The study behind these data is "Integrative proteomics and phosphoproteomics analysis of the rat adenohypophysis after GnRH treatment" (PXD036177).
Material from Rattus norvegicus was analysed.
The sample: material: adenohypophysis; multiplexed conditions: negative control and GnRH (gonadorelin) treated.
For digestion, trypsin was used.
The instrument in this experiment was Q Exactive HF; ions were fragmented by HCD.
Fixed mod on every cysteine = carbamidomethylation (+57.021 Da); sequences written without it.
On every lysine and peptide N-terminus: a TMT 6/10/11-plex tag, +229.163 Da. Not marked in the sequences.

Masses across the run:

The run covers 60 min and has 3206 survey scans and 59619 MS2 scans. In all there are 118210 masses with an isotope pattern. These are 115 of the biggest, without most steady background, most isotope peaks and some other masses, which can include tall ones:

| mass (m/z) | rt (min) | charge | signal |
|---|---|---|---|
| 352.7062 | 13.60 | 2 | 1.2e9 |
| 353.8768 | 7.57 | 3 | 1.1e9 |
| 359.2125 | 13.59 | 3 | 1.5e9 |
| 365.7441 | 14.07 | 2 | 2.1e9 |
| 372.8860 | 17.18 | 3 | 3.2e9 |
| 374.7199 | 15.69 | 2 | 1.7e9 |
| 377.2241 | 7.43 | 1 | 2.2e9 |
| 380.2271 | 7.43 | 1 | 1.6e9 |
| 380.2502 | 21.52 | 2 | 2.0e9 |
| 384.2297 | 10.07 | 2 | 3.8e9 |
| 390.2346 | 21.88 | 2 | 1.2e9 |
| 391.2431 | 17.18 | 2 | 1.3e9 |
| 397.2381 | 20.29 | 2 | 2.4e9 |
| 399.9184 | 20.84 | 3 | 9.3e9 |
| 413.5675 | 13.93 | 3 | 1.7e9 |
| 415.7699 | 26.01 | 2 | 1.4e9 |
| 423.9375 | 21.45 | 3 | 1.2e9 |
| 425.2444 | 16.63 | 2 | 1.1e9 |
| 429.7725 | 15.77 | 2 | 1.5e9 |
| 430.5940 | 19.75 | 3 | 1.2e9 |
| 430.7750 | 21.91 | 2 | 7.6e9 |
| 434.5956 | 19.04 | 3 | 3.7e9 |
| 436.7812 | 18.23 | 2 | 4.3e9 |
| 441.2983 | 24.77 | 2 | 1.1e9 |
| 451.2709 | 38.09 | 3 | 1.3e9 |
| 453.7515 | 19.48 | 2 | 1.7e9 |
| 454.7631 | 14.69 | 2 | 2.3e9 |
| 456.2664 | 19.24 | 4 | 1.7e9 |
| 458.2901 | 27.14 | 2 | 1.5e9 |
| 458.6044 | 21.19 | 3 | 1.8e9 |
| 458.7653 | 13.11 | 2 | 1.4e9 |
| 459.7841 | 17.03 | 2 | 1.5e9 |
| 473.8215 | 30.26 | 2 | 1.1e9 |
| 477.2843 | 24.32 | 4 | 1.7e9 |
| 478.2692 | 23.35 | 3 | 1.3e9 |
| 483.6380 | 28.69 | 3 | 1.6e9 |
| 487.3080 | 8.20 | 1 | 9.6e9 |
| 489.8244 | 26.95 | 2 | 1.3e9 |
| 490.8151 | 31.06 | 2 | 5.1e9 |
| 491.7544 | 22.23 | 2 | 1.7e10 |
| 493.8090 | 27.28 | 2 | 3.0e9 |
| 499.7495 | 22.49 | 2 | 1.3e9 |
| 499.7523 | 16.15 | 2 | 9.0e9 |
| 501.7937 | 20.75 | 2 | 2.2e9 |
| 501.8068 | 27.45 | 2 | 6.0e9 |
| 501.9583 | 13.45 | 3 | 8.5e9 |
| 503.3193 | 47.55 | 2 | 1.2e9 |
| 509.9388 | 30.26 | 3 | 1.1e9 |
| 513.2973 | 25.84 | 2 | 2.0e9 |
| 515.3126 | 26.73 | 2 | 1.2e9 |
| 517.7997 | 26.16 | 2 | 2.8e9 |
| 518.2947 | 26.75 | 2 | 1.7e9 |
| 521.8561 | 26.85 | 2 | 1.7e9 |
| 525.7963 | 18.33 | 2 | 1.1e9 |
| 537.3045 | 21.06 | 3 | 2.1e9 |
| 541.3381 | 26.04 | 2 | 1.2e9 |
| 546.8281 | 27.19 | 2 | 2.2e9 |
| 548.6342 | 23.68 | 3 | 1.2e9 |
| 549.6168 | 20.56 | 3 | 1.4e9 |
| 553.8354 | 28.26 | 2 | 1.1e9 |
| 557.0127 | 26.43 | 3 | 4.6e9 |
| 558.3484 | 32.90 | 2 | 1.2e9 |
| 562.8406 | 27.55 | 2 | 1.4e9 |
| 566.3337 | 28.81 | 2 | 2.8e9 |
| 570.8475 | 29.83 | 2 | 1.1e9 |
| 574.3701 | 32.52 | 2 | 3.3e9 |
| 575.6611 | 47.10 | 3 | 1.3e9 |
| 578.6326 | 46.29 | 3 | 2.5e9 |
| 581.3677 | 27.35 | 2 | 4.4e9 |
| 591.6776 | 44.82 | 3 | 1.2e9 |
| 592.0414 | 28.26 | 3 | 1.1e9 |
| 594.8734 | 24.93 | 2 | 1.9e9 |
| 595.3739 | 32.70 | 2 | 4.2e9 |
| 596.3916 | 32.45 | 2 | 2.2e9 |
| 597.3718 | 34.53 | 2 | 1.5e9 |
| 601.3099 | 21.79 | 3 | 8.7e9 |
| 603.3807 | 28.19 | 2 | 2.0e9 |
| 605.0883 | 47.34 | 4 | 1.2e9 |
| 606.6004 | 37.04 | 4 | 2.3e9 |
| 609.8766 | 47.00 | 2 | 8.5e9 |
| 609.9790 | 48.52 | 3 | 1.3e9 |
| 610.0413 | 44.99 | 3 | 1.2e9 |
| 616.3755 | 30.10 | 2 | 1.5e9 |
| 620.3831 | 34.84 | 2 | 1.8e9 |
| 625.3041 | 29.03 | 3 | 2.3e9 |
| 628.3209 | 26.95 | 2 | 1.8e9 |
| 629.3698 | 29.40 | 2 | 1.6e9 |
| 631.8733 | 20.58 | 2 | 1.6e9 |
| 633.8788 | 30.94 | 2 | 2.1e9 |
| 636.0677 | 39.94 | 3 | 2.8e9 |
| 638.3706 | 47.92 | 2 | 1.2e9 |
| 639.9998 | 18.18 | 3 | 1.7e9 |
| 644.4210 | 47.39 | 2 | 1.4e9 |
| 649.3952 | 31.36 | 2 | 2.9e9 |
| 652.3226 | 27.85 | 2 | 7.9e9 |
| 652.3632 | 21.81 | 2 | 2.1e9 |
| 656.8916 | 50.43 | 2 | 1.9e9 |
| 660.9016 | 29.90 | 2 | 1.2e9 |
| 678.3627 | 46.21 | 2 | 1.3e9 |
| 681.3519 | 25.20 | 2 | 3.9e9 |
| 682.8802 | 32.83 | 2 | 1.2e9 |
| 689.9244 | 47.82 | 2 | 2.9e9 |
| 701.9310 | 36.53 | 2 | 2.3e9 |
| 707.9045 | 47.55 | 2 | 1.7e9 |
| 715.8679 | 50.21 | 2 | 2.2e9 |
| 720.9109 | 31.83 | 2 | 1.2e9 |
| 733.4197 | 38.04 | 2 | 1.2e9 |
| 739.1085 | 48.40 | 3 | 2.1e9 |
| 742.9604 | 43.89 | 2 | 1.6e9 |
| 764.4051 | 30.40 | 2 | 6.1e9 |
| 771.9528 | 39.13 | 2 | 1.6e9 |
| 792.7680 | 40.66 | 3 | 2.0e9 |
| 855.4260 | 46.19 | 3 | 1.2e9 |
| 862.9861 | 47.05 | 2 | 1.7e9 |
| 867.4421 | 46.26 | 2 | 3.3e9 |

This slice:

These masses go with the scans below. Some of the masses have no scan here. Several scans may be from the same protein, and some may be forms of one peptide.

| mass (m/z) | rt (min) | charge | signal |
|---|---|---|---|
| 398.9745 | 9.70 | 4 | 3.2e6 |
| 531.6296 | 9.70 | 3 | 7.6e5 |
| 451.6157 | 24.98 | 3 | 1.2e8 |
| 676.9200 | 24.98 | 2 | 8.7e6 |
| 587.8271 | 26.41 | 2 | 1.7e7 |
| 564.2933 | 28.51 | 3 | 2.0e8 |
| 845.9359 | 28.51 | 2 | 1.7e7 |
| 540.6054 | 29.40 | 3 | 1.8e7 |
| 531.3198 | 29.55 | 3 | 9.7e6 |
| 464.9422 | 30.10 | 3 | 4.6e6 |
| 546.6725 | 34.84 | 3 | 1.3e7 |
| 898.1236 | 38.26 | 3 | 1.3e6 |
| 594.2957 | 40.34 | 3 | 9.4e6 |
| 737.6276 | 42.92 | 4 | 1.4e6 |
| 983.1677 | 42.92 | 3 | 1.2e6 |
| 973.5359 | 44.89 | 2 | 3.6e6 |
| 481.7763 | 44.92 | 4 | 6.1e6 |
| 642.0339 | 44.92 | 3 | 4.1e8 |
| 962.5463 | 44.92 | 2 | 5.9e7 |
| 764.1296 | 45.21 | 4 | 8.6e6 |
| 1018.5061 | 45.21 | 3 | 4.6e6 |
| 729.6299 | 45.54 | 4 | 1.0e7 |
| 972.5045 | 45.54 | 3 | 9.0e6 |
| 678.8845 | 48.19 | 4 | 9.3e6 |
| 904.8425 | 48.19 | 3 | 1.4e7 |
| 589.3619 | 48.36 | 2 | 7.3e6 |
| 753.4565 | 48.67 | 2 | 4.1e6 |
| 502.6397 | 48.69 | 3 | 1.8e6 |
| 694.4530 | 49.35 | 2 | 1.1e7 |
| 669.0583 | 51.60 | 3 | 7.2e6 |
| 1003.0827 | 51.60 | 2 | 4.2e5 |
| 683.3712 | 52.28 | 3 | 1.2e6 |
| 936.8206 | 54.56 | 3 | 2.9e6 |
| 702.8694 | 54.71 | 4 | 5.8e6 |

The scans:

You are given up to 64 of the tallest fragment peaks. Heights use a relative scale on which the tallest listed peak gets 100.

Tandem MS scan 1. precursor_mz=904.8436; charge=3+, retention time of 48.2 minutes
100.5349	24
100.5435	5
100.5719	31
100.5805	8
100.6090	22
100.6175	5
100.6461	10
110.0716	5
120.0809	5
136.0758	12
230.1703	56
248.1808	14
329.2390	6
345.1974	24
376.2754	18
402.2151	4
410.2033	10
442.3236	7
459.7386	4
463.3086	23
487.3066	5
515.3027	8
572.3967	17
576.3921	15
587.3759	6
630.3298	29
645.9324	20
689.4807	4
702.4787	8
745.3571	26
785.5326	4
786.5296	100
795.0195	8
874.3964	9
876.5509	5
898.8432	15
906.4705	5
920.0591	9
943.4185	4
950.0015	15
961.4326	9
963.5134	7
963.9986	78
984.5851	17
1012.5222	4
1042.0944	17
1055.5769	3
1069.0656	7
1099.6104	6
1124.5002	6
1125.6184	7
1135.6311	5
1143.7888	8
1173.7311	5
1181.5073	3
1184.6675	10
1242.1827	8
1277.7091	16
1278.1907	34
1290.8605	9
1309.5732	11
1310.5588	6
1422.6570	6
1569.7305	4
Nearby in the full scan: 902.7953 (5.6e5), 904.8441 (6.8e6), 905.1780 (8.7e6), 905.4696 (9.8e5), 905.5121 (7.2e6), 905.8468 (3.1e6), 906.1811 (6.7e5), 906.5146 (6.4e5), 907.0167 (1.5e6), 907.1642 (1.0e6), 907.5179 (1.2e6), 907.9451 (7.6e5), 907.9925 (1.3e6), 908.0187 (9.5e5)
Top hit: DGIDDESYGQIFKPIISK
Estimated confidence: firm
Peaks accounted for: 786.5296 y(5); 963.9986 b(13)++; 230.1703 cleaved tag; 630.3298 b(4); 745.3571 b(5); 345.1974 b(1); 463.3086 y(2); 645.9324 y(7)++; 376.2754 y(1); 572.3967 y(6)++; 1042.0944 y(14)++; 984.5851 y(13)++; 576.3921 y(3); 898.8432 p-H2O+++; 136.0758 imm(Y); 1309.5732 b(10); 1184.6675 y(17)++; 961.4326 b(7); 874.3964 b(6); 1290.8605 y(7); 920.0591 y(12)++; 515.3027 b(3); 702.4787 y(8)++; 1143.7888 y(6); 795.0195 y(10)++; 1069.0656 b(15)++; 1125.6184 b(16)++; 1099.6104 y(15)++; 1124.5002 b(8); 1422.6570 b(11); 876.5509 y(11)++; 120.0809 imm(F); 487.3066 a(3); 402.2151 b(2); 689.4807 y(4); 943.4185 b(7)-H2O; 1569.7305 b(12); 1012.5222 b(14)++; 1181.5073 b(9)

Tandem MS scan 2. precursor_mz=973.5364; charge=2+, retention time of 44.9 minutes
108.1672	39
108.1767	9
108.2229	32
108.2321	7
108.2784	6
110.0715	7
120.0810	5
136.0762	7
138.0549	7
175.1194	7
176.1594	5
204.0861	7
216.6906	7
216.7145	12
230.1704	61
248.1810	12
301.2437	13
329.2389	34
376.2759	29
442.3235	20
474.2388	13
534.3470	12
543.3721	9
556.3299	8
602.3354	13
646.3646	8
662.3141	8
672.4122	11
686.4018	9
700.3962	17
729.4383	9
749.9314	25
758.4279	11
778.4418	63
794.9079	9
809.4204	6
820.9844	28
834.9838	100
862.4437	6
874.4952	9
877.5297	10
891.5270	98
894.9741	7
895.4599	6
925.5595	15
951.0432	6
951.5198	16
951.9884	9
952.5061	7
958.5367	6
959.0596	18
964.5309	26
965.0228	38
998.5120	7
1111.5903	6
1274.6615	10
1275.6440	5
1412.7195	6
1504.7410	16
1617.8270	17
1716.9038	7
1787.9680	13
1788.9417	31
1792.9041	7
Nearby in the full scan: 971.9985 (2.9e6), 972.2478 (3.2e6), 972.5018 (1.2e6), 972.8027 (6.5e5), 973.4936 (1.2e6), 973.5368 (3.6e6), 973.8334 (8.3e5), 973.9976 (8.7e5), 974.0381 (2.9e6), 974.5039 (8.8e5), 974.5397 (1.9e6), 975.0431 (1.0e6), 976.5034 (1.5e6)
Top hit: VITEYLNAQESAK with a sodium ion in place of a proton (+21.982 Da) (unlocalised)
Estimated confidence: good
Peaks accounted for: 230.1704 cleaved tag; 965.0228 p-NH3++; 329.2389 b(1); 376.2759 y(1); 964.5309 p-H2O++; 442.3235 b(2); 1617.8270 y(12); 1504.7410 y(11); 301.2437 a(1); 534.3470 y(3); 672.4122 b(4); 1274.6615 y(9); 543.3721 b(3); 136.0762 imm(Y); 998.5120 y(7); 809.4204 y(12)++; 1412.7195 b(10); 1111.5903 y(8)

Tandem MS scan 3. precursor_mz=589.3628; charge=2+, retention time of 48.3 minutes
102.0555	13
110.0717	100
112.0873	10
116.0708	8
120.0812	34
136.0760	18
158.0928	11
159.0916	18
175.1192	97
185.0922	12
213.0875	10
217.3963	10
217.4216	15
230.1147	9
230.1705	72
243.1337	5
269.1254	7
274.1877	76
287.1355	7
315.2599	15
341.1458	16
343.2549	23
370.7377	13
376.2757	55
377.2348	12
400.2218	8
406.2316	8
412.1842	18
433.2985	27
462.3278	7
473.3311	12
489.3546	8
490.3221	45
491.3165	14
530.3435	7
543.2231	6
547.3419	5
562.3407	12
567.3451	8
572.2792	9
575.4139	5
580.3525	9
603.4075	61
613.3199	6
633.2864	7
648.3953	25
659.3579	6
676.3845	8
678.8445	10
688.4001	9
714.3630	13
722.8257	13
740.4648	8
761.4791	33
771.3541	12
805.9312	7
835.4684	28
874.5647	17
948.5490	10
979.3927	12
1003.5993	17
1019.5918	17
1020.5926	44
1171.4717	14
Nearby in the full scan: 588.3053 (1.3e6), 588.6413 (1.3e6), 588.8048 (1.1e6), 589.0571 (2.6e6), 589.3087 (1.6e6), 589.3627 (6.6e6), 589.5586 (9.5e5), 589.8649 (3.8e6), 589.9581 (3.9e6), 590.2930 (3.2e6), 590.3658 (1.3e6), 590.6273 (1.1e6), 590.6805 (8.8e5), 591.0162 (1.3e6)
Top hit: LFGTLLER
Estimated confidence: firm
Peaks accounted for: 175.1192 y(1); 230.1705 cleaved tag; 490.3221 b(2); 120.0812 imm(F); 761.4791 b(5); 835.4684 y(7); 648.3953 b(4); 343.2549 b(1); 874.5647 b(6); 1003.5993 b(7); 315.2599 a(1); 102.0555 imm(E); 158.0928 y(1)-NH3; 112.0873 imm(R-NH3); 688.4001 y(6); 580.3525 p-H2O++; 400.2218 y(3)-NH3; 462.3278 a(2); 287.1355 y(2)-NH3; 547.3419 b(3)

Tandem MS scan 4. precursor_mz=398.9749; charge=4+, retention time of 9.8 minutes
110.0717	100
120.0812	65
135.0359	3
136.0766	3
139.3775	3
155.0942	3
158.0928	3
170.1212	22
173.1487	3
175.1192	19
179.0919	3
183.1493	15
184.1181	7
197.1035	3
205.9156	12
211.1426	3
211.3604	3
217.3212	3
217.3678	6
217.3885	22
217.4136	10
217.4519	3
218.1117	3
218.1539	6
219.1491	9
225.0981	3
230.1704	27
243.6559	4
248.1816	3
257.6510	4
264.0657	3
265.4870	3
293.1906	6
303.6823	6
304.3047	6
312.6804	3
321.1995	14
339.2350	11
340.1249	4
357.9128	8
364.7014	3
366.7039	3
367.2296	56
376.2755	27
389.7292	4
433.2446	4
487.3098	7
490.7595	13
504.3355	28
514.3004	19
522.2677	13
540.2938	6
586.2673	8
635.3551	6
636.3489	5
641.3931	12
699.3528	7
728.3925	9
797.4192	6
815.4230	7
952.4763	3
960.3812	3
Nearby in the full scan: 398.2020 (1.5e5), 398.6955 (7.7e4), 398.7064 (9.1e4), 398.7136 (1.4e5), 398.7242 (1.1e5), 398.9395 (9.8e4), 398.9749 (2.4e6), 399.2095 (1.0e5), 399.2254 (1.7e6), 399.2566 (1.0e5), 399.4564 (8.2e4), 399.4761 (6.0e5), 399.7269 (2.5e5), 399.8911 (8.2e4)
Top hit: HFVDSHHQK
Estimated confidence: firm
Peaks accounted for: 110.0717 imm(H); 120.0812 imm(F); 367.2296 b(1); 504.3355 y(2); 376.2755 y(1); 230.1704 cleaved tag; 514.3004 b(2); 321.1995 y(3)++; 490.7595 y(6)++; 641.3931 y(3); 339.2350 a(1); 728.3925 b(4); 184.1181 b(1)++; 815.4230 b(5); 487.3098 y(2)-NH3; 540.2938 y(7)++; 797.4192 b(5)-H2O; 433.2446 y(5)++; 389.7292 y(4)++; 257.6510 b(2)++; 340.1249 DSH internal; 952.4763 b(6); 225.0981 SH internal; 364.7014 b(4)++; 197.1035 SH-CO internal

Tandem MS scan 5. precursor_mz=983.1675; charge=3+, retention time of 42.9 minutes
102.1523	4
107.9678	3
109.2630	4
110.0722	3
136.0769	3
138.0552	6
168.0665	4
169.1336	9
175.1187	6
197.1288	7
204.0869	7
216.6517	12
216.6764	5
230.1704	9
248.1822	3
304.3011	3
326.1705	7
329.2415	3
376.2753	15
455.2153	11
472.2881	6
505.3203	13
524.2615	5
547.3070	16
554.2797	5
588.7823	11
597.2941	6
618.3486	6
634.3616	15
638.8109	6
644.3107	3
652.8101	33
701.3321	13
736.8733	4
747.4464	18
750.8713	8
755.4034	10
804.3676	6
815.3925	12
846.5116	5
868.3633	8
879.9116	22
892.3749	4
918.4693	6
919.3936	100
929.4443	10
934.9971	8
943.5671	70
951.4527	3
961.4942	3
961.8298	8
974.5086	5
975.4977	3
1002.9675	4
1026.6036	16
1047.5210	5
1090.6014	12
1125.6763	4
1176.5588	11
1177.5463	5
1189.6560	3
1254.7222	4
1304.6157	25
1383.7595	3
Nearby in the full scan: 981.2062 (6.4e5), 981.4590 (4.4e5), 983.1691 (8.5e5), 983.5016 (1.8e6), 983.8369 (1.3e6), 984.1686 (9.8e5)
Top hit: VW[Dioxidation]AHYEEQPVEEVM[Oxidation]PVLEEK
Estimated confidence: good
Peaks accounted for: 943.5671 y(6); 652.8101 b(8)++; 1304.6157 b(8); 879.9116 b(12)++; 747.4464 y(4); 547.3070 b(2); 1026.6036 y(7)-CH4SO; 376.2753 y(1); 634.3616 y(3); 505.3203 y(2); 701.3321 b(9)++; 1090.6014 y(7); 815.3925 b(11)++; 588.7823 b(7)++; 1176.5588 b(7); 455.2153 PVEE internal; 755.4034 b(4); 929.4443 b(13)++; 169.1336 PV-CO internal; 230.1704 cleaved tag; 750.8713 b(10)++; 961.8298 p-CH4SO+++; 197.1288 PV internal; 326.1705 PVE internal; 918.4693 b(5); 472.2881 y(6)++; 618.3486 b(3); 1047.5210 b(6); 554.2797 PVEEV internal; 846.5116 y(5); 524.2615 b(6)++; 1002.9675 b(14)++; 1125.6763 y(8)-CH4SO; 1254.7222 y(9)-CH4SO; 1189.6560 y(8); 136.0769 imm(Y); 1383.7595 y(10)-CH4SO; 329.2415 b(1); 110.0722 imm(H)

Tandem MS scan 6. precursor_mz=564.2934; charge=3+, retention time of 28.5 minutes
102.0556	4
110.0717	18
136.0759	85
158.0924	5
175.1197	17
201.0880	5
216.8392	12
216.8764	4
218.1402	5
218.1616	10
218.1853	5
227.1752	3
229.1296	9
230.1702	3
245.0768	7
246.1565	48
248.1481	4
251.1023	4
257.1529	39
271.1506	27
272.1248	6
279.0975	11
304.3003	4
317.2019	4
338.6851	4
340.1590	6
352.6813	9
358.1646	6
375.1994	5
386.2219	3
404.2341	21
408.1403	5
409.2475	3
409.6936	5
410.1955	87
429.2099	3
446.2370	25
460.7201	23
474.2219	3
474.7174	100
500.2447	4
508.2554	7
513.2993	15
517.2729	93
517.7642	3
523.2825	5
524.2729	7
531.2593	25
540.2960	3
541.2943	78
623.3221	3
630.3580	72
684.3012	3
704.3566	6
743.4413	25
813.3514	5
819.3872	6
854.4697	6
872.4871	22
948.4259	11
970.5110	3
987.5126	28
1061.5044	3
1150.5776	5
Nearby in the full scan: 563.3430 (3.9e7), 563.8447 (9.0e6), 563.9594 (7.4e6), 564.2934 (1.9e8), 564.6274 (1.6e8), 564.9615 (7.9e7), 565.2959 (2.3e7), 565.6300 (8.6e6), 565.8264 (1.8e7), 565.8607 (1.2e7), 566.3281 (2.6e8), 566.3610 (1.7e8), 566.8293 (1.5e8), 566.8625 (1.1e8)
Top hit: SSHYDELLAAEAR
Estimated confidence: firm
Peaks accounted for: 474.7174 b(6)++; 517.2729 y(5); 410.1955 b(5)++; 136.0759 imm(Y); 541.2943 b(3); 630.3580 y(6); 246.1565 y(2); 987.5126 y(9); 271.1506 b(3)++; 743.4413 y(7); 531.2593 b(7)++; 446.2370 y(4); 872.4871 y(8); 404.2341 b(2); 110.0717 imm(H); 175.1197 y(1); 513.2993 a(3); 948.4259 b(6); 279.0975 YD internal; 352.6813 b(4)++; 229.1296 y(2)-NH3; 245.0768 DE internal; 704.3566 b(4); 819.3872 b(5); 854.4697 y(8)-H2O; 272.1248 AAE internal; 375.1994 y(3); 408.1403 YDE internal; 158.0924 y(1)-NH3; 523.2825 b(3)-H2O; 1150.5776 y(10); 201.0880 AE internal; 102.0556 imm(E); 317.2019 b(1); 500.2447 y(5)-NH3; 251.1023 YD-CO internal; 230.1702 cleaved tag; 429.2099 y(4)-NH3; 227.1752 LL internal; 623.3221 b(9)++; 386.2219 b(2)-H2O; 1061.5044 b(7)

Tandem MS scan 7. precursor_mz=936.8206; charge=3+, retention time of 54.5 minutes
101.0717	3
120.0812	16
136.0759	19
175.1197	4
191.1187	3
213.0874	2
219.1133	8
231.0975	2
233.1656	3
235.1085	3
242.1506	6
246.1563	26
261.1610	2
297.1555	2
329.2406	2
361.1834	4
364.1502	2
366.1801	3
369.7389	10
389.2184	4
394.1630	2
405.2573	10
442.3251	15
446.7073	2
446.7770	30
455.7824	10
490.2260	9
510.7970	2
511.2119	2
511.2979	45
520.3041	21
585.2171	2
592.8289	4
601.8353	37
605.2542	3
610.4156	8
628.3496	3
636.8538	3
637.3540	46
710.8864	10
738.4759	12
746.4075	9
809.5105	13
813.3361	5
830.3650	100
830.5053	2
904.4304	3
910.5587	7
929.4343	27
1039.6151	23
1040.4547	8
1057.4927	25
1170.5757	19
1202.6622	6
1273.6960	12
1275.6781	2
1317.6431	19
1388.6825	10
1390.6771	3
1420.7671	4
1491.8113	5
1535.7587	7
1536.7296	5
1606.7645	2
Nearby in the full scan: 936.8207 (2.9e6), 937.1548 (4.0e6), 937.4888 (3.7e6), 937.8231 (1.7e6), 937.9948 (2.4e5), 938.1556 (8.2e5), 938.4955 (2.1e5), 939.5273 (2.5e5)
Top hit: VLPAQATEYAFAFIQVPQDEDAR
Estimated confidence: firm
Peaks accounted for: 830.3650 y(7); 929.4343 y(8); 246.1563 y(2); 1057.4927 y(9); 136.0759 imm(Y); 1317.6431 y(11); 1170.5757 y(10); 120.0812 imm(F); 442.3251 b(2); 809.5105 b(6); 1273.6960 b(10); 738.4759 b(5); 1388.6825 y(12); 490.2260 y(4); 219.1133 AF internal; 1040.4547 y(9)-NH3; 610.4156 b(4); 910.5587 b(7); 1535.7587 y(13); 1202.6622 b(9); 242.1506 IQ internal; 1491.8113 b(12); 813.3361 y(7)-NH3; 389.2184 FIQ internal; 1420.7671 b(11); 175.1197 y(1); 361.1834 y(3); 101.0717 imm(Q); 233.1656 FI-CO internal; 366.1801 FAF internal; 191.1187 AF-CO internal; 235.1085 YA internal; 605.2542 y(5); 364.1502 EYA internal; 585.2171 PQDED internal; 261.1610 FI internal; 329.2406 b(1); 231.0975 TE internal; 394.1630 TEY internal; 297.1555 PAQ internal; 213.0874 TE-H2O internal

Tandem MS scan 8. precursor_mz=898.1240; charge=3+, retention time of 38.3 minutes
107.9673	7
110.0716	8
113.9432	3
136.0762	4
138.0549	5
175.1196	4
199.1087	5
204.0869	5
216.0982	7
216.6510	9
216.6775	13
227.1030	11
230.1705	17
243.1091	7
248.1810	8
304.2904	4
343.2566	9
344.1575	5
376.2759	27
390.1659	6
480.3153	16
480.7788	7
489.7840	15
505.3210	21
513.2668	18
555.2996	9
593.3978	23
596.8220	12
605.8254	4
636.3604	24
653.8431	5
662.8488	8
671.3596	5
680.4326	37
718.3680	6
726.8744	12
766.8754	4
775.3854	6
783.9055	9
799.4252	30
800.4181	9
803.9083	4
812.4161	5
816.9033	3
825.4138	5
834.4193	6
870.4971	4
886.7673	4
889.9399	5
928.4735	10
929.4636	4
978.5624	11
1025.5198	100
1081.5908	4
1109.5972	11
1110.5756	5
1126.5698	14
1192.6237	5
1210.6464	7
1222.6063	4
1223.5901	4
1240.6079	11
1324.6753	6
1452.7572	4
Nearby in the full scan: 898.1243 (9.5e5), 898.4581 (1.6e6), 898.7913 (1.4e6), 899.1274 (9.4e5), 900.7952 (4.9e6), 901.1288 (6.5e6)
Top hit: LHISPSNMTNQNTPEYMEK
Estimated confidence: firm
Peaks accounted for: 1025.5198 y(6); 680.4326 b(4); 799.4252 y(4); 376.2759 y(1); 636.3604 y(3); 593.3978 b(3); 505.3210 y(2); 513.2668 y(6)++; 230.1705 cleaved tag; 480.3153 b(2); 489.7840 b(7)++; 1126.5698 y(7); 596.8220 b(9)-H2O++; 726.8744 b(11)++; 978.5624 b(7); 1240.6079 y(8); 227.1030 PE internal; 1109.5972 b(8); 928.4735 y(5); 555.2996 b(8)++; 783.9055 b(12)++; 343.2566 b(1); 110.0716 imm(H); 662.8488 b(10)++; 480.7788 b(7)-H2O++; 243.1091 NQ internal; 216.0982 TN internal; 1210.6464 b(9); 1324.6753 b(10); 718.3680 b(11)-NH3++; 775.3854 b(12)-NH3++; 834.4193 b(13)++; 390.1659 PEY internal; 199.1087 TP internal; 825.4138 b(13)-H2O++; 344.1575 TNQ internal; 1192.6237 b(9)-H2O; 653.8431 b(10)-H2O++; 605.8254 b(9)++; 1452.7572 b(11); 1223.5901 y(8)-NH3; 1222.6063 y(8)-H2O; 136.0762 imm(Y)

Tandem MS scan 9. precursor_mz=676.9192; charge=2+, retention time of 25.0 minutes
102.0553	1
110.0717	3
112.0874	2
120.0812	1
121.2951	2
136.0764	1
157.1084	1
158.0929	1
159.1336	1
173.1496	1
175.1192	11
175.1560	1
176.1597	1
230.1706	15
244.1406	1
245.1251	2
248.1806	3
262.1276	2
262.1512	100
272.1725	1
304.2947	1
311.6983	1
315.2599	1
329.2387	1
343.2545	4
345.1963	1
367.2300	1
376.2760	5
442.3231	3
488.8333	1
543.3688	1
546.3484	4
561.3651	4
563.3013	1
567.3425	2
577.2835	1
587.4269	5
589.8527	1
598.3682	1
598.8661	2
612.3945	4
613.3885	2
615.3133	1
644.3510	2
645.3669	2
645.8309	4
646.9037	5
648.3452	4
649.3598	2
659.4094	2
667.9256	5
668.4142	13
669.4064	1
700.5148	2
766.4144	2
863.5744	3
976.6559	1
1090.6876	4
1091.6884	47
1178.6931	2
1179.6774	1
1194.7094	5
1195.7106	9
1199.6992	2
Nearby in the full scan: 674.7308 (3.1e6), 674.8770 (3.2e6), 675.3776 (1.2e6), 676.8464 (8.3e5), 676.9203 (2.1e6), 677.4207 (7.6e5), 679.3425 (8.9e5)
Top hit: KLYIDSR
Estimated confidence: firm
Peaks accounted for: 262.1512 y(2); 1091.6884 b(5); 230.1706 cleaved tag; 668.4142 p-NH3++; 175.1192 y(1); 587.4269 b(1); 546.3484 b(5)++; 863.5744 b(3); 112.0874 imm(R-NH3); 766.4144 y(6); 245.1251 y(2)-NH3; 700.5148 b(2); 158.0929 y(1)-NH3; 136.0764 imm(Y); 976.6559 b(4); 244.1406 y(2)-H2O; 157.1084 y(1)-H2O; 488.8333 b(4)++

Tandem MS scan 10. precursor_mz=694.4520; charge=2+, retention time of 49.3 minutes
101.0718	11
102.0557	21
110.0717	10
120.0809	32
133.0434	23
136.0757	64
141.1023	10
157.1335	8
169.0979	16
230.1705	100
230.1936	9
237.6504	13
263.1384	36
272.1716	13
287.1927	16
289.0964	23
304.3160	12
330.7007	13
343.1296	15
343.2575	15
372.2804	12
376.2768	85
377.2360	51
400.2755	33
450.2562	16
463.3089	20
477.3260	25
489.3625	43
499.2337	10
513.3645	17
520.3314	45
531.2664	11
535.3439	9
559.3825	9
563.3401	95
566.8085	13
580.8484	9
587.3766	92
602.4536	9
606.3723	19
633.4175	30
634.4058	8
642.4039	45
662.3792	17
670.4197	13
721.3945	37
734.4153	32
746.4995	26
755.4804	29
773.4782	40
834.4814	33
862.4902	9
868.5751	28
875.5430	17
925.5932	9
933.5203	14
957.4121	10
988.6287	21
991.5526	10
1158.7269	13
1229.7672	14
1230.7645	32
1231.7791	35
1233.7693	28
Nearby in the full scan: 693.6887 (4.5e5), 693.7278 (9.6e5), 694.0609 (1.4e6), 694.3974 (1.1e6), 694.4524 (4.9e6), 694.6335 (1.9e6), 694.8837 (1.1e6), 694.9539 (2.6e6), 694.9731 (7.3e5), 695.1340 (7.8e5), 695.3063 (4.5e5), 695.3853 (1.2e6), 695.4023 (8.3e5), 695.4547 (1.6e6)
Top hit: GIIELLGSK
Estimated confidence: firm
Peaks accounted for: 230.1705 cleaved tag; 376.2768 y(1); 520.3314 y(3); 642.4039 b(4); 400.2755 b(2); 633.4175 y(4); 868.5751 b(6); 746.4995 y(5); 102.0557 imm(E); 988.6287 y(7); 463.3089 y(2); 875.5430 y(6); 513.3645 b(3); 287.1927 b(1); 372.2804 a(2); 925.5932 b(7)
Probable second peptide in the scan: YGIPLCQAILDETK (3+), giving 450.2562 b(2); 477.3260 y(2); 563.3401 b(3); 606.3723 y(3); 721.3945 y(4); 773.4782 b(5); 834.4814 y(5)

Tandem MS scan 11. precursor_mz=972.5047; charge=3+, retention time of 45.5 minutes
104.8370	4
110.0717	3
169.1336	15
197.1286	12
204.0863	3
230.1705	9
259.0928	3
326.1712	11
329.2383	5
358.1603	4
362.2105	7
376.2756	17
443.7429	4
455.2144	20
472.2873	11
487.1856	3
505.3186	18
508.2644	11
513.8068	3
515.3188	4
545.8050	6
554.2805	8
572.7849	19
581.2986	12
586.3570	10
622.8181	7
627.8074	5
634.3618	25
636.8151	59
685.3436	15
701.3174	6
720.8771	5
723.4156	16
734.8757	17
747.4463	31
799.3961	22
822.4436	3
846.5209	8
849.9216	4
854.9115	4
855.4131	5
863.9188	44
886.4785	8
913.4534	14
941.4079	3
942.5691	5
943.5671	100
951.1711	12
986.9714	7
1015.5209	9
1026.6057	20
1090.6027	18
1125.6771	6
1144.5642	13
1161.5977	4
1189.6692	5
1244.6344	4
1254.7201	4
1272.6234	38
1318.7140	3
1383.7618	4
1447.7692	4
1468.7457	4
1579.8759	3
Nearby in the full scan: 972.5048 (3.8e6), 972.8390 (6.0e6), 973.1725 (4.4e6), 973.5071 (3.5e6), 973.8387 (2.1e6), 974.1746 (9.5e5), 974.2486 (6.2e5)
Compared with scan 5, the neutral mass is about 31.99 Da lighter. Recurring here: scan 5's y(2), y(3), y(4), y(5), y(6), y(6)++, y(7) and y(8). Moved by the same mass: that scan's b(2) to 515.3188, b(3) to 586.3570, b(4) to 723.4156, b(5) to 886.4785, b(6) to 1015.5209.
Top hit: VWAHYEEQPVEEVM[Oxidation]PVLEEK
Estimated confidence: firm
Peaks accounted for: 943.5671 y(6); 636.8151 b(8)++; 863.9188 b(12)++; 1272.6234 b(8); 747.4463 y(4); 634.3618 y(3); 799.3961 b(11)++; 1026.6057 y(7)-CH4SO; 455.2144 PVEE internal; 572.7849 b(7)++; 505.3186 y(2); 1090.6027 y(7); 376.2756 y(1); 734.8757 b(10)++; 723.4156 b(4); 169.1336 PV-CO internal; 685.3436 b(9)++; 913.4534 b(13)++; 1144.5642 b(7); 197.1286 PV internal; 951.1711 p-CH4SO+++; 472.2873 y(6)++; 508.2644 b(6)++; 326.1712 PVE internal; 586.3570 b(3); 230.1705 cleaved tag; 1015.5209 b(6); 886.4785 b(5); 846.5209 y(5); 554.2805 PVEEV internal; 986.9714 b(14)++; 362.2105 b(4)++; 1125.6771 y(8)-CH4SO; 545.8050 y(7)++; 701.3174 PVEEVM[Oxidation] internal; 627.8074 b(8)-H2O++; 855.4131 b(12)-NH3++; 329.2383 b(1); 1189.6692 y(8); 1468.7457 b(10); 358.1603 VEE internal; 443.7429 b(5)++; 1244.6344 a(8); 1254.7201 y(9)-CH4SO; 1383.7618 y(10)-CH4SO; 1447.7692 y(10); 515.3188 b(2); 854.9115 b(12)-H2O++; 822.4436 y(12)++; 1318.7140 y(9); 1579.8759 y(12)-CH4SO; 259.0928 EE internal; 513.8068 y(7)-CH4SO++; 110.0717 imm(H)

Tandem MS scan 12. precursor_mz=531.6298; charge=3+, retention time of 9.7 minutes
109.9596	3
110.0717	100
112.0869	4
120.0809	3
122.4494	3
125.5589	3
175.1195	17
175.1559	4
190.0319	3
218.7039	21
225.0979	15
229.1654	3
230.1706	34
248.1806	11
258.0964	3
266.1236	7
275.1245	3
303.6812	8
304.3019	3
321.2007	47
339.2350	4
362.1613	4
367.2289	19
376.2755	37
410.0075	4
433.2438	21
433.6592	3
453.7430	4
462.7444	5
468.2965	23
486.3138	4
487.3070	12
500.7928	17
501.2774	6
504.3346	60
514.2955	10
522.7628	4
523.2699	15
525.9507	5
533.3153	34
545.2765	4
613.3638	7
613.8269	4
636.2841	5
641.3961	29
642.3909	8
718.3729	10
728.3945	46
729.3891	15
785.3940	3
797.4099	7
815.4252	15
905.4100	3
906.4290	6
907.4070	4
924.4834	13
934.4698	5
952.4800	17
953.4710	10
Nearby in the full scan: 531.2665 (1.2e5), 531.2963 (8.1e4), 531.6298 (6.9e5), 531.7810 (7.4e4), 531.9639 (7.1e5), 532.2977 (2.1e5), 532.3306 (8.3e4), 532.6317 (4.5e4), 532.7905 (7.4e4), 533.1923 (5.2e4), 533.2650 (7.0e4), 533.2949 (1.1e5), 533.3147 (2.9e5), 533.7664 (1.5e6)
Same neutral mass as scan 4, at another charge and at about the same time. Shared peaks include that scan's b(4), b(5), b(6), y(1), y(2), y(3), y(3)++ and y(5)++.
Top hit: HFVDSHHQK
Estimated confidence: firm
Peaks accounted for: 110.0717 imm(H); 504.3346 y(2); 321.2007 y(3)++; 728.3945 b(4); 376.2755 y(1); 230.1706 cleaved tag; 641.3961 y(3); 433.2438 y(5)++; 367.2289 b(1); 952.4800 b(6); 815.4252 b(5); 225.0979 SH internal; 924.4834 a(6); 487.3070 y(2)-NH3; 514.2955 b(2); 613.3638 b(3); 266.1236 HQ internal; 797.4099 b(5)-H2O; 934.4698 b(6)-H2O; 525.9507 p-NH3+++; 545.2765 b(7)++; 613.8269 y(8)++; 339.2350 a(1); 120.0809 imm(F); 275.1245 HH internal

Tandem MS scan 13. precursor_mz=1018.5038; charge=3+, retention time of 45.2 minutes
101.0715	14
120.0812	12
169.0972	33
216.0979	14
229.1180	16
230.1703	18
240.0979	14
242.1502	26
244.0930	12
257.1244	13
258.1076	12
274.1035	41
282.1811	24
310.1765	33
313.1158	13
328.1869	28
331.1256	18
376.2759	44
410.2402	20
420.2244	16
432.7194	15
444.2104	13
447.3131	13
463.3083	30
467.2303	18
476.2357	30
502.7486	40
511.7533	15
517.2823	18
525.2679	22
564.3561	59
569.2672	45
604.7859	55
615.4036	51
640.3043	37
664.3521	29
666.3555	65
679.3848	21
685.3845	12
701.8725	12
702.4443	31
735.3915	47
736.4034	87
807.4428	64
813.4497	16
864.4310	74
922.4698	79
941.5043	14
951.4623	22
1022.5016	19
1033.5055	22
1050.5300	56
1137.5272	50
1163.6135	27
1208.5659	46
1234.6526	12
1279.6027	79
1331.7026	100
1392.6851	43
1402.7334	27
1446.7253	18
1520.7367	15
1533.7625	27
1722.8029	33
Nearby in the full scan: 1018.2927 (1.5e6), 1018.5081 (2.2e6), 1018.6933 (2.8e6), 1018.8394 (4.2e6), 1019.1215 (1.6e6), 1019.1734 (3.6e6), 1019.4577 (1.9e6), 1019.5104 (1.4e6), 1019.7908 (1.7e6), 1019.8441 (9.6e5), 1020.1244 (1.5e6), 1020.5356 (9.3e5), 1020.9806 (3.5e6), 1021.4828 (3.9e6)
Top hit: GTEFAESADAALQSDPALQDAGDTSK
Estimated confidence: firm
Peaks accounted for: 1331.7026 y(11); 736.4034 y(5); 1279.6027 b(11); 922.4698 y(7); 864.4310 b(6); 666.3555 y(11)++; 807.4428 y(6); 564.3561 y(3); 1050.5300 y(8); 1137.5272 b(9); 735.3915 b(5); 1208.5659 b(10); 376.2759 y(1); 1392.6851 b(12); 274.1035 SAD internal; 169.0972 PA internal; 1722.8029 b(15); 463.3083 y(2); 664.3521 b(4); 1163.6135 y(9); 1533.7625 y(13); 242.1502 LQ internal; 282.1811 PAL internal; 951.4623 b(7); 1033.5055 y(8)-NH3; 525.2679 PALQD internal; 679.3848 y(4); 410.2402 PALQ internal; 1022.5016 b(8); 1446.7253 y(12); 230.1703 cleaved tag; 331.1256 QSD internal; 517.2823 b(3); 1520.7367 b(13); 101.0715 imm(Q); 216.0979 QS internal; 313.1158 QSD-H2O internal; 444.2104 LQSD internal; 120.0812 imm(F); 1234.6526 y(10); 258.1076 ADA internal; 244.0930 QD internal

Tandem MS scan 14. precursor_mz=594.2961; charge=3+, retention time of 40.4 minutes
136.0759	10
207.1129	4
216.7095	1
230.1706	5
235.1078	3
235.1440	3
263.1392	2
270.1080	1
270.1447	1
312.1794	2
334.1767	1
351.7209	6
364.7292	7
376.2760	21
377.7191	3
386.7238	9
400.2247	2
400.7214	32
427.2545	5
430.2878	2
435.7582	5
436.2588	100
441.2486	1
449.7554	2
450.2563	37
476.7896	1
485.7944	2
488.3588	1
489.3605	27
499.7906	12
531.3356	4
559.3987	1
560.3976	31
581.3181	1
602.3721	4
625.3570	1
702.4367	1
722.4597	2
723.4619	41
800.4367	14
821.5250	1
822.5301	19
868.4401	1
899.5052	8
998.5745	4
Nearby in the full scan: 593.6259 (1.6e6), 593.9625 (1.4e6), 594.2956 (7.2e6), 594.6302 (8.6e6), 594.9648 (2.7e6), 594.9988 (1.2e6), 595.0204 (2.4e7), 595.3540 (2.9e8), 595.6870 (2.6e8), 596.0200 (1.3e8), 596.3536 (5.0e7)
Top hit: TFFENVNLCDHR
Estimated confidence: good
Peaks accounted for: 230.1706 cleaved tag; 312.1794 y(2); 868.4401 b(5); 625.3570 b(3)

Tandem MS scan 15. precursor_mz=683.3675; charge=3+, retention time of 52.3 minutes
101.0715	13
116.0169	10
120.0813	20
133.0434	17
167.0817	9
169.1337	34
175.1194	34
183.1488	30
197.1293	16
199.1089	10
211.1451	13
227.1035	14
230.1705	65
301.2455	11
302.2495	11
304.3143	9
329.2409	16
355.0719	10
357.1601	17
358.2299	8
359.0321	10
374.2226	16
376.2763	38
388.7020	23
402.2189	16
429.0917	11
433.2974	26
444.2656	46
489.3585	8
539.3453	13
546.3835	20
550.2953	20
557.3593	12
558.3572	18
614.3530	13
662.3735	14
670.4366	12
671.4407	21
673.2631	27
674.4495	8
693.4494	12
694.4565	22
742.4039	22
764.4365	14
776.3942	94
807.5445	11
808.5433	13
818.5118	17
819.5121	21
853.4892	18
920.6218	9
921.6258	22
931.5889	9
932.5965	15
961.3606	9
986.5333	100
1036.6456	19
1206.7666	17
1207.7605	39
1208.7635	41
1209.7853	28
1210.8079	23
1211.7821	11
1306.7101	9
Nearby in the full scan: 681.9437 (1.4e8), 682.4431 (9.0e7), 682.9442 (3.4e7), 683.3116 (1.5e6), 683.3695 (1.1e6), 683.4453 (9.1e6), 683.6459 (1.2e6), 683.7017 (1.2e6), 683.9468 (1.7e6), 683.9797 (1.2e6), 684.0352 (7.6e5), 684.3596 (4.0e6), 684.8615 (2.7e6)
Top hit: QQQQPSASSILESLFR
Estimated confidence: good
Peaks accounted for: 230.1705 cleaved tag; 175.1194 y(1); 742.4039 b(4); 120.0813 imm(F); 764.4365 y(6); 614.3530 b(3); 101.0715 imm(Q); 1306.7101 y(12); 358.2299 b(1)

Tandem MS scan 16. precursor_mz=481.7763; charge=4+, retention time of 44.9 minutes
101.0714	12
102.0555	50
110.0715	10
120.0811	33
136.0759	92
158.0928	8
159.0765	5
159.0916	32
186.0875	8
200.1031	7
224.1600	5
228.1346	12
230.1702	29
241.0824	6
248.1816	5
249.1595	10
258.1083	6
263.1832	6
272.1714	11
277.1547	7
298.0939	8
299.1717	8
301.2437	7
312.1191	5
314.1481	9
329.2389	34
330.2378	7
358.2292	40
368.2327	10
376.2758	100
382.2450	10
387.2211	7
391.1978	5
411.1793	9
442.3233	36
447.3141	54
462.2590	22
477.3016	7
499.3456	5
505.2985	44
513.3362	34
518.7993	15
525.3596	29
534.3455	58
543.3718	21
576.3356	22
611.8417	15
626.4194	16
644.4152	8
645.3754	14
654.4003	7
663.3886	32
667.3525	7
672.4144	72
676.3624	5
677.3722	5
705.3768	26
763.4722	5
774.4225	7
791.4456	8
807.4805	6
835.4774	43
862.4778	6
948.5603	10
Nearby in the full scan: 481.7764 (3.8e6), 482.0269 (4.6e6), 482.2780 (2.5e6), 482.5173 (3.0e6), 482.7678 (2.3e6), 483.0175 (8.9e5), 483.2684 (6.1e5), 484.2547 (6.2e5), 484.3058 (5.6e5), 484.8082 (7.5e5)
Compared with scan 2, this peptide measures about 21.98 Da lighter. Shared peaks include that scan's b(1), b(2), b(3), b(4), y(1) and y(3).
Top hit: VITEYLNAQESAK
Estimated confidence: firm
Peaks accounted for: 376.2758 y(1); 136.0759 imm(Y); 672.4144 b(4); 534.3455 y(3); 447.3141 y(2); 102.0555 imm(E); 835.4774 b(5); 442.3233 b(2); 329.2389 b(1); 663.3886 y(4); 230.1702 cleaved tag; 525.3596 b(3)-H2O; 543.3718 b(3); 645.3754 y(4)-H2O; 228.1346 LN internal; 101.0714 imm(Q); 249.1595 YL-CO internal; 948.5603 b(6); 314.1481 NAQ internal; 791.4456 y(5); 158.0928 NA-CO internal; 186.0875 NA internal; 299.1717 LNA internal; 644.4152 a(4); 774.4225 y(5)-NH3; 654.4003 b(4)-H2O; 200.1031 AQ internal; 301.2437 a(1); 277.1547 YL internal; 387.2211 y(5)-H2O++; 258.1083 QE internal; 807.4805 a(5); 862.4778 y(6); 391.1978 YLN internal; 159.0765 SA internal; 224.1600 y(2)++

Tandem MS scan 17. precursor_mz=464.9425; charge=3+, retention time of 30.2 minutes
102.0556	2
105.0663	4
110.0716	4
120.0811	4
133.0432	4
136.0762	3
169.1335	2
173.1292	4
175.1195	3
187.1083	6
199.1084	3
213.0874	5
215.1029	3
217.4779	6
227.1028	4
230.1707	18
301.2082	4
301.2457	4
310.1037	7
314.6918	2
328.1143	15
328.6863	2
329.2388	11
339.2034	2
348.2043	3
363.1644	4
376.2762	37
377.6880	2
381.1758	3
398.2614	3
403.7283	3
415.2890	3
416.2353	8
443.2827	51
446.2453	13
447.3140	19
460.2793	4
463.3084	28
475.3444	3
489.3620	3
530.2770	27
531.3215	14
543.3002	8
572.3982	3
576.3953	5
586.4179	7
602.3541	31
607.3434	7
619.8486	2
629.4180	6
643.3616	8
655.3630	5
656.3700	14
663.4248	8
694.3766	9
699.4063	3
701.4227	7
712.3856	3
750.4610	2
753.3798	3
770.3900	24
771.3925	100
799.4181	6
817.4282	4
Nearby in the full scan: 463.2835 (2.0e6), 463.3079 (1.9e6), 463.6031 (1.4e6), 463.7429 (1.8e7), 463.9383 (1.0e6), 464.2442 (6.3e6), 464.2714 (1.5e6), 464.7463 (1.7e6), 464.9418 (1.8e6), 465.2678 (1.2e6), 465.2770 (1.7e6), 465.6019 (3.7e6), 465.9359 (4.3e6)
Top hit: AN[Deamidated]NLSSLSK
Estimated confidence: good
Peaks accounted for: 376.2762 y(1); 463.3084 y(2); 530.2770 b(3); 230.1707 cleaved tag; 643.3616 b(4); 663.4248 y(4); 416.2353 b(2); 799.4181 b(6)-H2O; 576.3953 y(3); 817.4282 b(6); 301.2082 b(1); 712.3856 b(5)-H2O; 750.4610 y(5)

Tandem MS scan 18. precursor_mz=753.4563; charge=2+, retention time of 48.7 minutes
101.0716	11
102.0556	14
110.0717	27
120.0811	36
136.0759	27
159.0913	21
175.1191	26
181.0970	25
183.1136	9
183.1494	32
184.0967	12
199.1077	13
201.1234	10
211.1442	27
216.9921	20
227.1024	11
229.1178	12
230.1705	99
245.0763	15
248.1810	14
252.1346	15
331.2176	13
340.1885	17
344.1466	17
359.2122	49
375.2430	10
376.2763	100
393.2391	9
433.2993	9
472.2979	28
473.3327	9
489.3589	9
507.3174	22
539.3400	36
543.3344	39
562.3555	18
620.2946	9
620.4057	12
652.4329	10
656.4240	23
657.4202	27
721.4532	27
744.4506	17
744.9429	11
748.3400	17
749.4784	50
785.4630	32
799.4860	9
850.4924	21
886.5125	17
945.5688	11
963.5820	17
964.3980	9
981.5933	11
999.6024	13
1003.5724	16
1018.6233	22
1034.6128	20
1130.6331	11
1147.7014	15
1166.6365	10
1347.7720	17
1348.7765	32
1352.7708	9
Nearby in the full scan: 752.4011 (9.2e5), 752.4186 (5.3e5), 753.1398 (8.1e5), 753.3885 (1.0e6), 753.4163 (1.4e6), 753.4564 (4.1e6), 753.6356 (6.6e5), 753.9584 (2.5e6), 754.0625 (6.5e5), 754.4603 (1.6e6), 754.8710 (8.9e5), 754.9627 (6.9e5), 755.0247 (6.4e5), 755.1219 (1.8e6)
Top hit: ELALETLMK
Estimated confidence: firm
Peaks accounted for: 376.2763 y(1); 230.1705 cleaved tag; 359.2122 b(1); 543.3344 b(3); 785.4630 b(5); 472.2979 b(2); 721.4532 y(4); 656.4240 b(4); 507.3174 y(2); 850.4924 y(5); 1034.6128 y(7); 744.4506 p-H2O++; 963.5820 y(6); 886.5125 b(6); 1147.7014 y(8); 102.0556 imm(E); 999.6024 b(7); 331.2176 a(1); 620.4057 y(3); 744.9429 p-NH3++; 981.5933 b(7)-H2O; 1130.6331 b(8); 945.5688 y(6)-H2O

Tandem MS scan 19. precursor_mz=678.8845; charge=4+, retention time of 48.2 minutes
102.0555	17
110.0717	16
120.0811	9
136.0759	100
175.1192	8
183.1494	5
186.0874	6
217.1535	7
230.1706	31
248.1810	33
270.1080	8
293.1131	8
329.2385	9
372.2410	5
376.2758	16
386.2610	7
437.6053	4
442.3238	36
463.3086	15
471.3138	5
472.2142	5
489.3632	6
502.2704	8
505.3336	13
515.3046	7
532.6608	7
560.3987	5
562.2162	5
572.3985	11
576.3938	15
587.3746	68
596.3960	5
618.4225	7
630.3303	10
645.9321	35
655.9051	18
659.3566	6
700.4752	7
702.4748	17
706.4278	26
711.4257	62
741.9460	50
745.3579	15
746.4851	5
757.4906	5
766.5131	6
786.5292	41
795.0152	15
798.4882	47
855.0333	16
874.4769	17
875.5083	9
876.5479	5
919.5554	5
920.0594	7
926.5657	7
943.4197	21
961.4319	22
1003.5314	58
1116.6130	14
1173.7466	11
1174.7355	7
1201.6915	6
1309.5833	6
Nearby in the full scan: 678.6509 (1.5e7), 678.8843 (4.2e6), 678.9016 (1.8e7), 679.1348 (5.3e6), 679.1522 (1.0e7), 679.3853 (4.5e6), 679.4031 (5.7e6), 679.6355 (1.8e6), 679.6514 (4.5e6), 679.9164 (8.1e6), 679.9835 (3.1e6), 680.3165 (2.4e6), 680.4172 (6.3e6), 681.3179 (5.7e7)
Same neutral mass as scan 1, in a different charge state and at about the same time. Shared peaks include that scan's y(3), y(5), y(6)++, y(7)++, y(8)++, y(10)++, y(11)++ and y(12)++.
Top hit: DGIDDESYGQIFKPIISK
Estimated confidence: firm
Peaks accounted for: 136.0759 imm(Y); 786.5292 y(5); 645.9321 y(7)++; 230.1706 cleaved tag; 961.4319 b(7); 943.4197 b(7)-H2O; 702.4748 y(8)++; 102.0555 imm(E); 376.2758 y(1); 795.0152 y(10)++; 463.3086 y(2); 576.3938 y(3); 745.3579 b(5); 1116.6130 b(16)-H2O++; 505.3336 FK internal; 572.3985 y(6)++; 630.3303 b(4); 120.0811 imm(F); 618.4225 IFK internal; 515.3046 b(3); 920.0594 y(12)++; 1309.5833 b(10); 186.0874 GQ internal; 876.5479 y(11)++

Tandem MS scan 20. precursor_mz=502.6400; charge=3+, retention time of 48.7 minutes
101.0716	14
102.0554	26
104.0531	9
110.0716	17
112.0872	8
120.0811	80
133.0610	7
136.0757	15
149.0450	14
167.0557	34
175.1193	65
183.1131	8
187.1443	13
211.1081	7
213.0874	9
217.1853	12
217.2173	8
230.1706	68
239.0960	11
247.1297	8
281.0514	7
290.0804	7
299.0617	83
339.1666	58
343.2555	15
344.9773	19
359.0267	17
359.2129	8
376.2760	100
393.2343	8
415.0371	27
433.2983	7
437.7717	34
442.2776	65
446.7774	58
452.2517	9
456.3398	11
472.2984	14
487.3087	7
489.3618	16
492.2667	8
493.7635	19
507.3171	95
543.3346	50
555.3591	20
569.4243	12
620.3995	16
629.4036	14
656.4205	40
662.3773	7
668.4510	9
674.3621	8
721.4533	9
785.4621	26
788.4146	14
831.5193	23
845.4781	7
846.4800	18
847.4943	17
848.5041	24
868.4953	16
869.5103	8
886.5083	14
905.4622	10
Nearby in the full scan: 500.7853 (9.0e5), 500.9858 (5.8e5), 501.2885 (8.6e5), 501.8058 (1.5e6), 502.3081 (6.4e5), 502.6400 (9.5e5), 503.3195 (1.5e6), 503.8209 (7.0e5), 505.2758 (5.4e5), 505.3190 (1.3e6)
The same neutral mass as scan 18, at another charge and at about the same time. Shared peaks include that scan's b(3), b(4), b(5), b(6), y(1), y(2), y(3) and y(4).
Top hit: ELALETLMK
Estimated confidence: firm
Peaks accounted for: 376.2760 y(1); 507.3171 y(2); 230.1706 cleaved tag; 543.3346 b(3); 656.4205 b(4); 102.0554 imm(E); 785.4621 b(5); 868.4953 b(6)-H2O; 620.3995 y(3); 472.2984 b(2); 886.5083 b(6); 721.4533 y(4); 104.0531 imm(M); 359.2129 b(1)

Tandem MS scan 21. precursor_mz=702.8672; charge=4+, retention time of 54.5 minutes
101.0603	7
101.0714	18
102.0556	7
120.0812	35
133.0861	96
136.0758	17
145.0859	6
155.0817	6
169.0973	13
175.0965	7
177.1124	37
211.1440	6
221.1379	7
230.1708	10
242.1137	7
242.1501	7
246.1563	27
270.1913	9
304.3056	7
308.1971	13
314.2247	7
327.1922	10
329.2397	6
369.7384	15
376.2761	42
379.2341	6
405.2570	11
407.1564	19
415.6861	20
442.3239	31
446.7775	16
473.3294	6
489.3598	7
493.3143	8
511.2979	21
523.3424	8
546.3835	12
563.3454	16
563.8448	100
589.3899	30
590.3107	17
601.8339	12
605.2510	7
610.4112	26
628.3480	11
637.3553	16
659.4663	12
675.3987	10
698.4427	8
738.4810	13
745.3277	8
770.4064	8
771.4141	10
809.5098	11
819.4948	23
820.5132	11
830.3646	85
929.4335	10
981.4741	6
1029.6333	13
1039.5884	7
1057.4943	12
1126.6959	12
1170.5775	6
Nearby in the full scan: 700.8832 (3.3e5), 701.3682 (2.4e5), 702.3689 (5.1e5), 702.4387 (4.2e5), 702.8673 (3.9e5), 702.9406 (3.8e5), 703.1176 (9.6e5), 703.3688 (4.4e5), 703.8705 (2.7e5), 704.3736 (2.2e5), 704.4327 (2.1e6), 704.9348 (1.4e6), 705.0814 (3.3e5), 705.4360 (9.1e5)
Same neutral mass as scan 7, at another charge and at about the same time. The peaks in common include that scan's b(4), b(6), y(2), y(5), y(7), y(8), y(9) and y(10).
Top hit: VLPAQATEYAFAFIQVPQDEDAR
Estimated confidence: firm
Peaks accounted for: 830.3646 y(7); 120.0812 imm(F); 442.3239 b(2); 246.1563 y(2); 610.4112 b(4); 415.6861 y(7)++; 101.0714 imm(Q); 136.0758 imm(Y); 1057.4943 y(9); 809.5098 b(6); 230.1708 cleaved tag; 929.4335 y(8); 605.2510 y(5); 102.0556 imm(E); 1170.5775 y(10); 329.2397 b(1)

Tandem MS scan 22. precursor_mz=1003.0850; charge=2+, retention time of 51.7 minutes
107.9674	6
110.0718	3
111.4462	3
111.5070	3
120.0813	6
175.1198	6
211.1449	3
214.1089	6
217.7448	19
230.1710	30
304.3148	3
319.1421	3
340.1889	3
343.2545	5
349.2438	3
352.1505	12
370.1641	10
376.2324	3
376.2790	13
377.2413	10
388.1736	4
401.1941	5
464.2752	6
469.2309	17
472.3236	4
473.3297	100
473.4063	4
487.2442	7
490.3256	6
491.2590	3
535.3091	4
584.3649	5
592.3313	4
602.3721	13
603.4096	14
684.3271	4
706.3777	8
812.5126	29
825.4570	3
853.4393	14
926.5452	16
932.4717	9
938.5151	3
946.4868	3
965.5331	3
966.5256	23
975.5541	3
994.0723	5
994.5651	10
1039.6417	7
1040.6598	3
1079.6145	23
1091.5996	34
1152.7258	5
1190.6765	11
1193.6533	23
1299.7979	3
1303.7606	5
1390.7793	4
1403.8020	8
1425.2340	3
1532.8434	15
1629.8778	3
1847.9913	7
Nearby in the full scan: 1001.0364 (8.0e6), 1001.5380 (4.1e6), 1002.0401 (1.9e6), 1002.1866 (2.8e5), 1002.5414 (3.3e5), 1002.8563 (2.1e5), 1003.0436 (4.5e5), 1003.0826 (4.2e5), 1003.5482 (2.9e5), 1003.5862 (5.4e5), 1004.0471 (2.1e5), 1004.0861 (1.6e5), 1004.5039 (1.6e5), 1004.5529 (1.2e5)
Top hit: FSAGNFLINPLEPK
Estimated confidence: firm
Peaks accounted for: 473.3297 y(2); 230.1710 cleaved tag; 812.5126 y(5); 1193.6533 b(9); 966.5256 b(7); 1079.6145 b(8); 926.5452 y(6); 1532.8434 b(12); 853.4393 b(6); 602.3721 y(3); 376.2790 y(1); 377.2413 b(1); 994.5651 p-NH3++; 706.3777 b(5); 1403.8020 b(11); 1039.6417 y(7); 464.2752 b(2); 120.0813 imm(F); 994.0723 p-H2O++; 584.3649 y(3)-H2O; 1152.7258 y(8); 535.3091 b(3); 592.3313 b(4); 1629.8778 b(13); 1299.7979 y(9); 340.1889 PLE internal; 319.1421 GNF internal; 349.2438 a(1); 211.1449 PL internal

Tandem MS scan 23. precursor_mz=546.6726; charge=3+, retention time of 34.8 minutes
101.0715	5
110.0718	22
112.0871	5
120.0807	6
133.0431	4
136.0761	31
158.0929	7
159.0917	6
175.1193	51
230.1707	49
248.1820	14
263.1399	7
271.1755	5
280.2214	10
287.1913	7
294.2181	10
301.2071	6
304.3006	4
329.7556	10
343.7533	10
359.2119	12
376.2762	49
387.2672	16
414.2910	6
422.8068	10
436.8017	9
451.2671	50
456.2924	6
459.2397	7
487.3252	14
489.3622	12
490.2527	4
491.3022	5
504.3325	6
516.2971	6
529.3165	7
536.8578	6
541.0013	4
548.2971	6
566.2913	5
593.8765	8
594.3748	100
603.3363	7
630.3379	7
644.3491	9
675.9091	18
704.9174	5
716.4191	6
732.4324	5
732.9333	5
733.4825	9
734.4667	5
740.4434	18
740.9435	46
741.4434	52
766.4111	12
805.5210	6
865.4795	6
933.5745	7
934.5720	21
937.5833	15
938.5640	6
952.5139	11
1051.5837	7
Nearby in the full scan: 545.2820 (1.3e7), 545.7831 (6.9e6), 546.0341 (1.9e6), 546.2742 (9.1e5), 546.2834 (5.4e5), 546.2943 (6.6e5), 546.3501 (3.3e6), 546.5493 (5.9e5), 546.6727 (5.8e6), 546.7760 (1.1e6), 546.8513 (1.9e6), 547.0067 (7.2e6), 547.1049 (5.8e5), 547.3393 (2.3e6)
Top hit: KVSVTVDYIR
Estimated confidence: firm
Peaks accounted for: 594.3748 b(7)++; 175.1193 y(1); 451.2671 y(3); 230.1707 cleaved tag; 136.0761 imm(Y); 675.9091 b(8)++; 387.2672 b(3)++; 487.3252 b(5)++; 766.4111 y(6); 952.5139 y(8); 294.2181 b(1)++; 343.7533 b(2)++; 436.8017 b(4)++; 1051.5837 y(9); 158.0929 y(1)-NH3; 865.4795 y(7); 536.8578 b(6)++; 271.1755 y(2)-NH3; 566.2913 y(4); 112.0871 imm(R-NH3); 541.0013 p-NH3+++

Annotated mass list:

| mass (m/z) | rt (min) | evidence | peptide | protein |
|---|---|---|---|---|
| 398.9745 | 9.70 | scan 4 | HFVDSHHQK | Snd1 |
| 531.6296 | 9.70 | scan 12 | HFVDSHHQK | Snd1 |
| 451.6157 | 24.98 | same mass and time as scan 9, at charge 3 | KLYIDSR | Sec22b |
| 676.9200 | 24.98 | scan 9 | KLYIDSR | Sec22b |
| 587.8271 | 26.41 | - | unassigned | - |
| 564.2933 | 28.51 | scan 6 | SSHYDELLAAEAR | Snd1 |
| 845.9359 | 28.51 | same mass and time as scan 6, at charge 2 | SSHYDELLAAEAR | Snd1 |
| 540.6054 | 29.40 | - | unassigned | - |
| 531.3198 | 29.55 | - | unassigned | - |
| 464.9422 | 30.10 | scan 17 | AN[Deamidated]NLSSLSK | Sec22b |
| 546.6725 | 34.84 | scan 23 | KVSVTVDYIR | Snd1 |
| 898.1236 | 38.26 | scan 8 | LHISPSNMTNQNTPEYMEK | Hdac2 |
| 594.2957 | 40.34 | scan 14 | TFFENVNLCDHR | Usp24 |
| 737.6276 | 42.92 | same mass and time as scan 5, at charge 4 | VW[Dioxidation]AHYEEQPVEEVM[Oxidation]PVLEEK | Snd1 |
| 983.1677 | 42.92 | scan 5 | VW[Dioxidation]AHYEEQPVEEVM[Oxidation]PVLEEK | Snd1 |
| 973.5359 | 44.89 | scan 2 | VITEYLNAQESAK plus a sodium ion in place of a proton (+21.982 Da), site not determined | Snd1 |
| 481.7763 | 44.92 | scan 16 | VITEYLNAQESAK | Snd1 |
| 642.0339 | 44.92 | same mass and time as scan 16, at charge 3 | VITEYLNAQESAK | Snd1 |
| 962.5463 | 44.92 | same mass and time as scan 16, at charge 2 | VITEYLNAQESAK | Snd1 |
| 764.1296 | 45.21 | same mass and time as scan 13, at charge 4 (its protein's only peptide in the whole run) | GTEFAESADAALQSDPALQDAGDTSK | Gypc (rests on one peptide) |
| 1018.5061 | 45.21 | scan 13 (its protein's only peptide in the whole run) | GTEFAESADAALQSDPALQDAGDTSK | Gypc (rests on one peptide) |
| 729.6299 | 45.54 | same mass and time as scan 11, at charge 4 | VWAHYEEQPVEEVM[Oxidation]PVLEEK | Snd1 |
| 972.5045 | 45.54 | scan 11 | VWAHYEEQPVEEVM[Oxidation]PVLEEK | Snd1 |
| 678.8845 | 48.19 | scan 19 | DGIDDESYGQIFKPIISK | Hdac2 |
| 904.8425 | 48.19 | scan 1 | DGIDDESYGQIFKPIISK | Hdac2 |
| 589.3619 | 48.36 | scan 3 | LFGTLLER | Noc4l |
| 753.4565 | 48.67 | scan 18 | ELALETLMK | Noc4l |
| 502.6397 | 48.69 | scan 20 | ELALETLMK | Noc4l |
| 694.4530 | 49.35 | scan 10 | GIIELLGSK | Usp24 |
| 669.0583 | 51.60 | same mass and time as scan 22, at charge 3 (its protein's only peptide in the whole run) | FSAGNFLINPLEPK | Srpk1 (rests on one peptide) |
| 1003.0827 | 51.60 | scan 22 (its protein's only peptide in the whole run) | FSAGNFLINPLEPK | Srpk1 (rests on one peptide) |
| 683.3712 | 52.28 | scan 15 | QQQQPSASSILESLFR | Usp24 |
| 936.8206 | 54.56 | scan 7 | VLPAQATEYAFAFIQVPQDEDAR | Snd1 |
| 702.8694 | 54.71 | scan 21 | VLPAQATEYAFAFIQVPQDEDAR | Snd1 |

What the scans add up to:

- Scans 1, 8 and 19: 2 peptides of histone deacetylase (Hdac2, B1WBY8). These scans cover residues 289-306 and 402-420 of its 546 residues.
- Scans 2, 4, 5, 6, 7, 11, 12, 16, 21 and 23: 6 peptides of Staphylococcal nuclease domain-containing protein 1 (Snd1, Q66X93). These scans cover residues 184-192, 413-422, 472-484, 656-675, 787-809 and 873-885 of its 909 residues.
- Scans 3, 18 and 20: 2 peptides of Nucleolar complex protein 4 homolog (Noc4l, Q5I0I8). These scans cover residues 56-63 and 116-124 of its 516 residues.
- Scans 9 and 17: 2 peptides of Vesicle-trafficking protein SEC22b (Sec22b, Q4KM74). These scans cover residues 124-130 and 170-178 of its 215 residues.
- Scans 10, 14 and 15: 3 peptides of ubiquitinyl hydrolase 1 (Usp24, A0A8I6A2B7). These scans cover residues 458-466, 811-822 and 1165-1180 of its 2637 residues.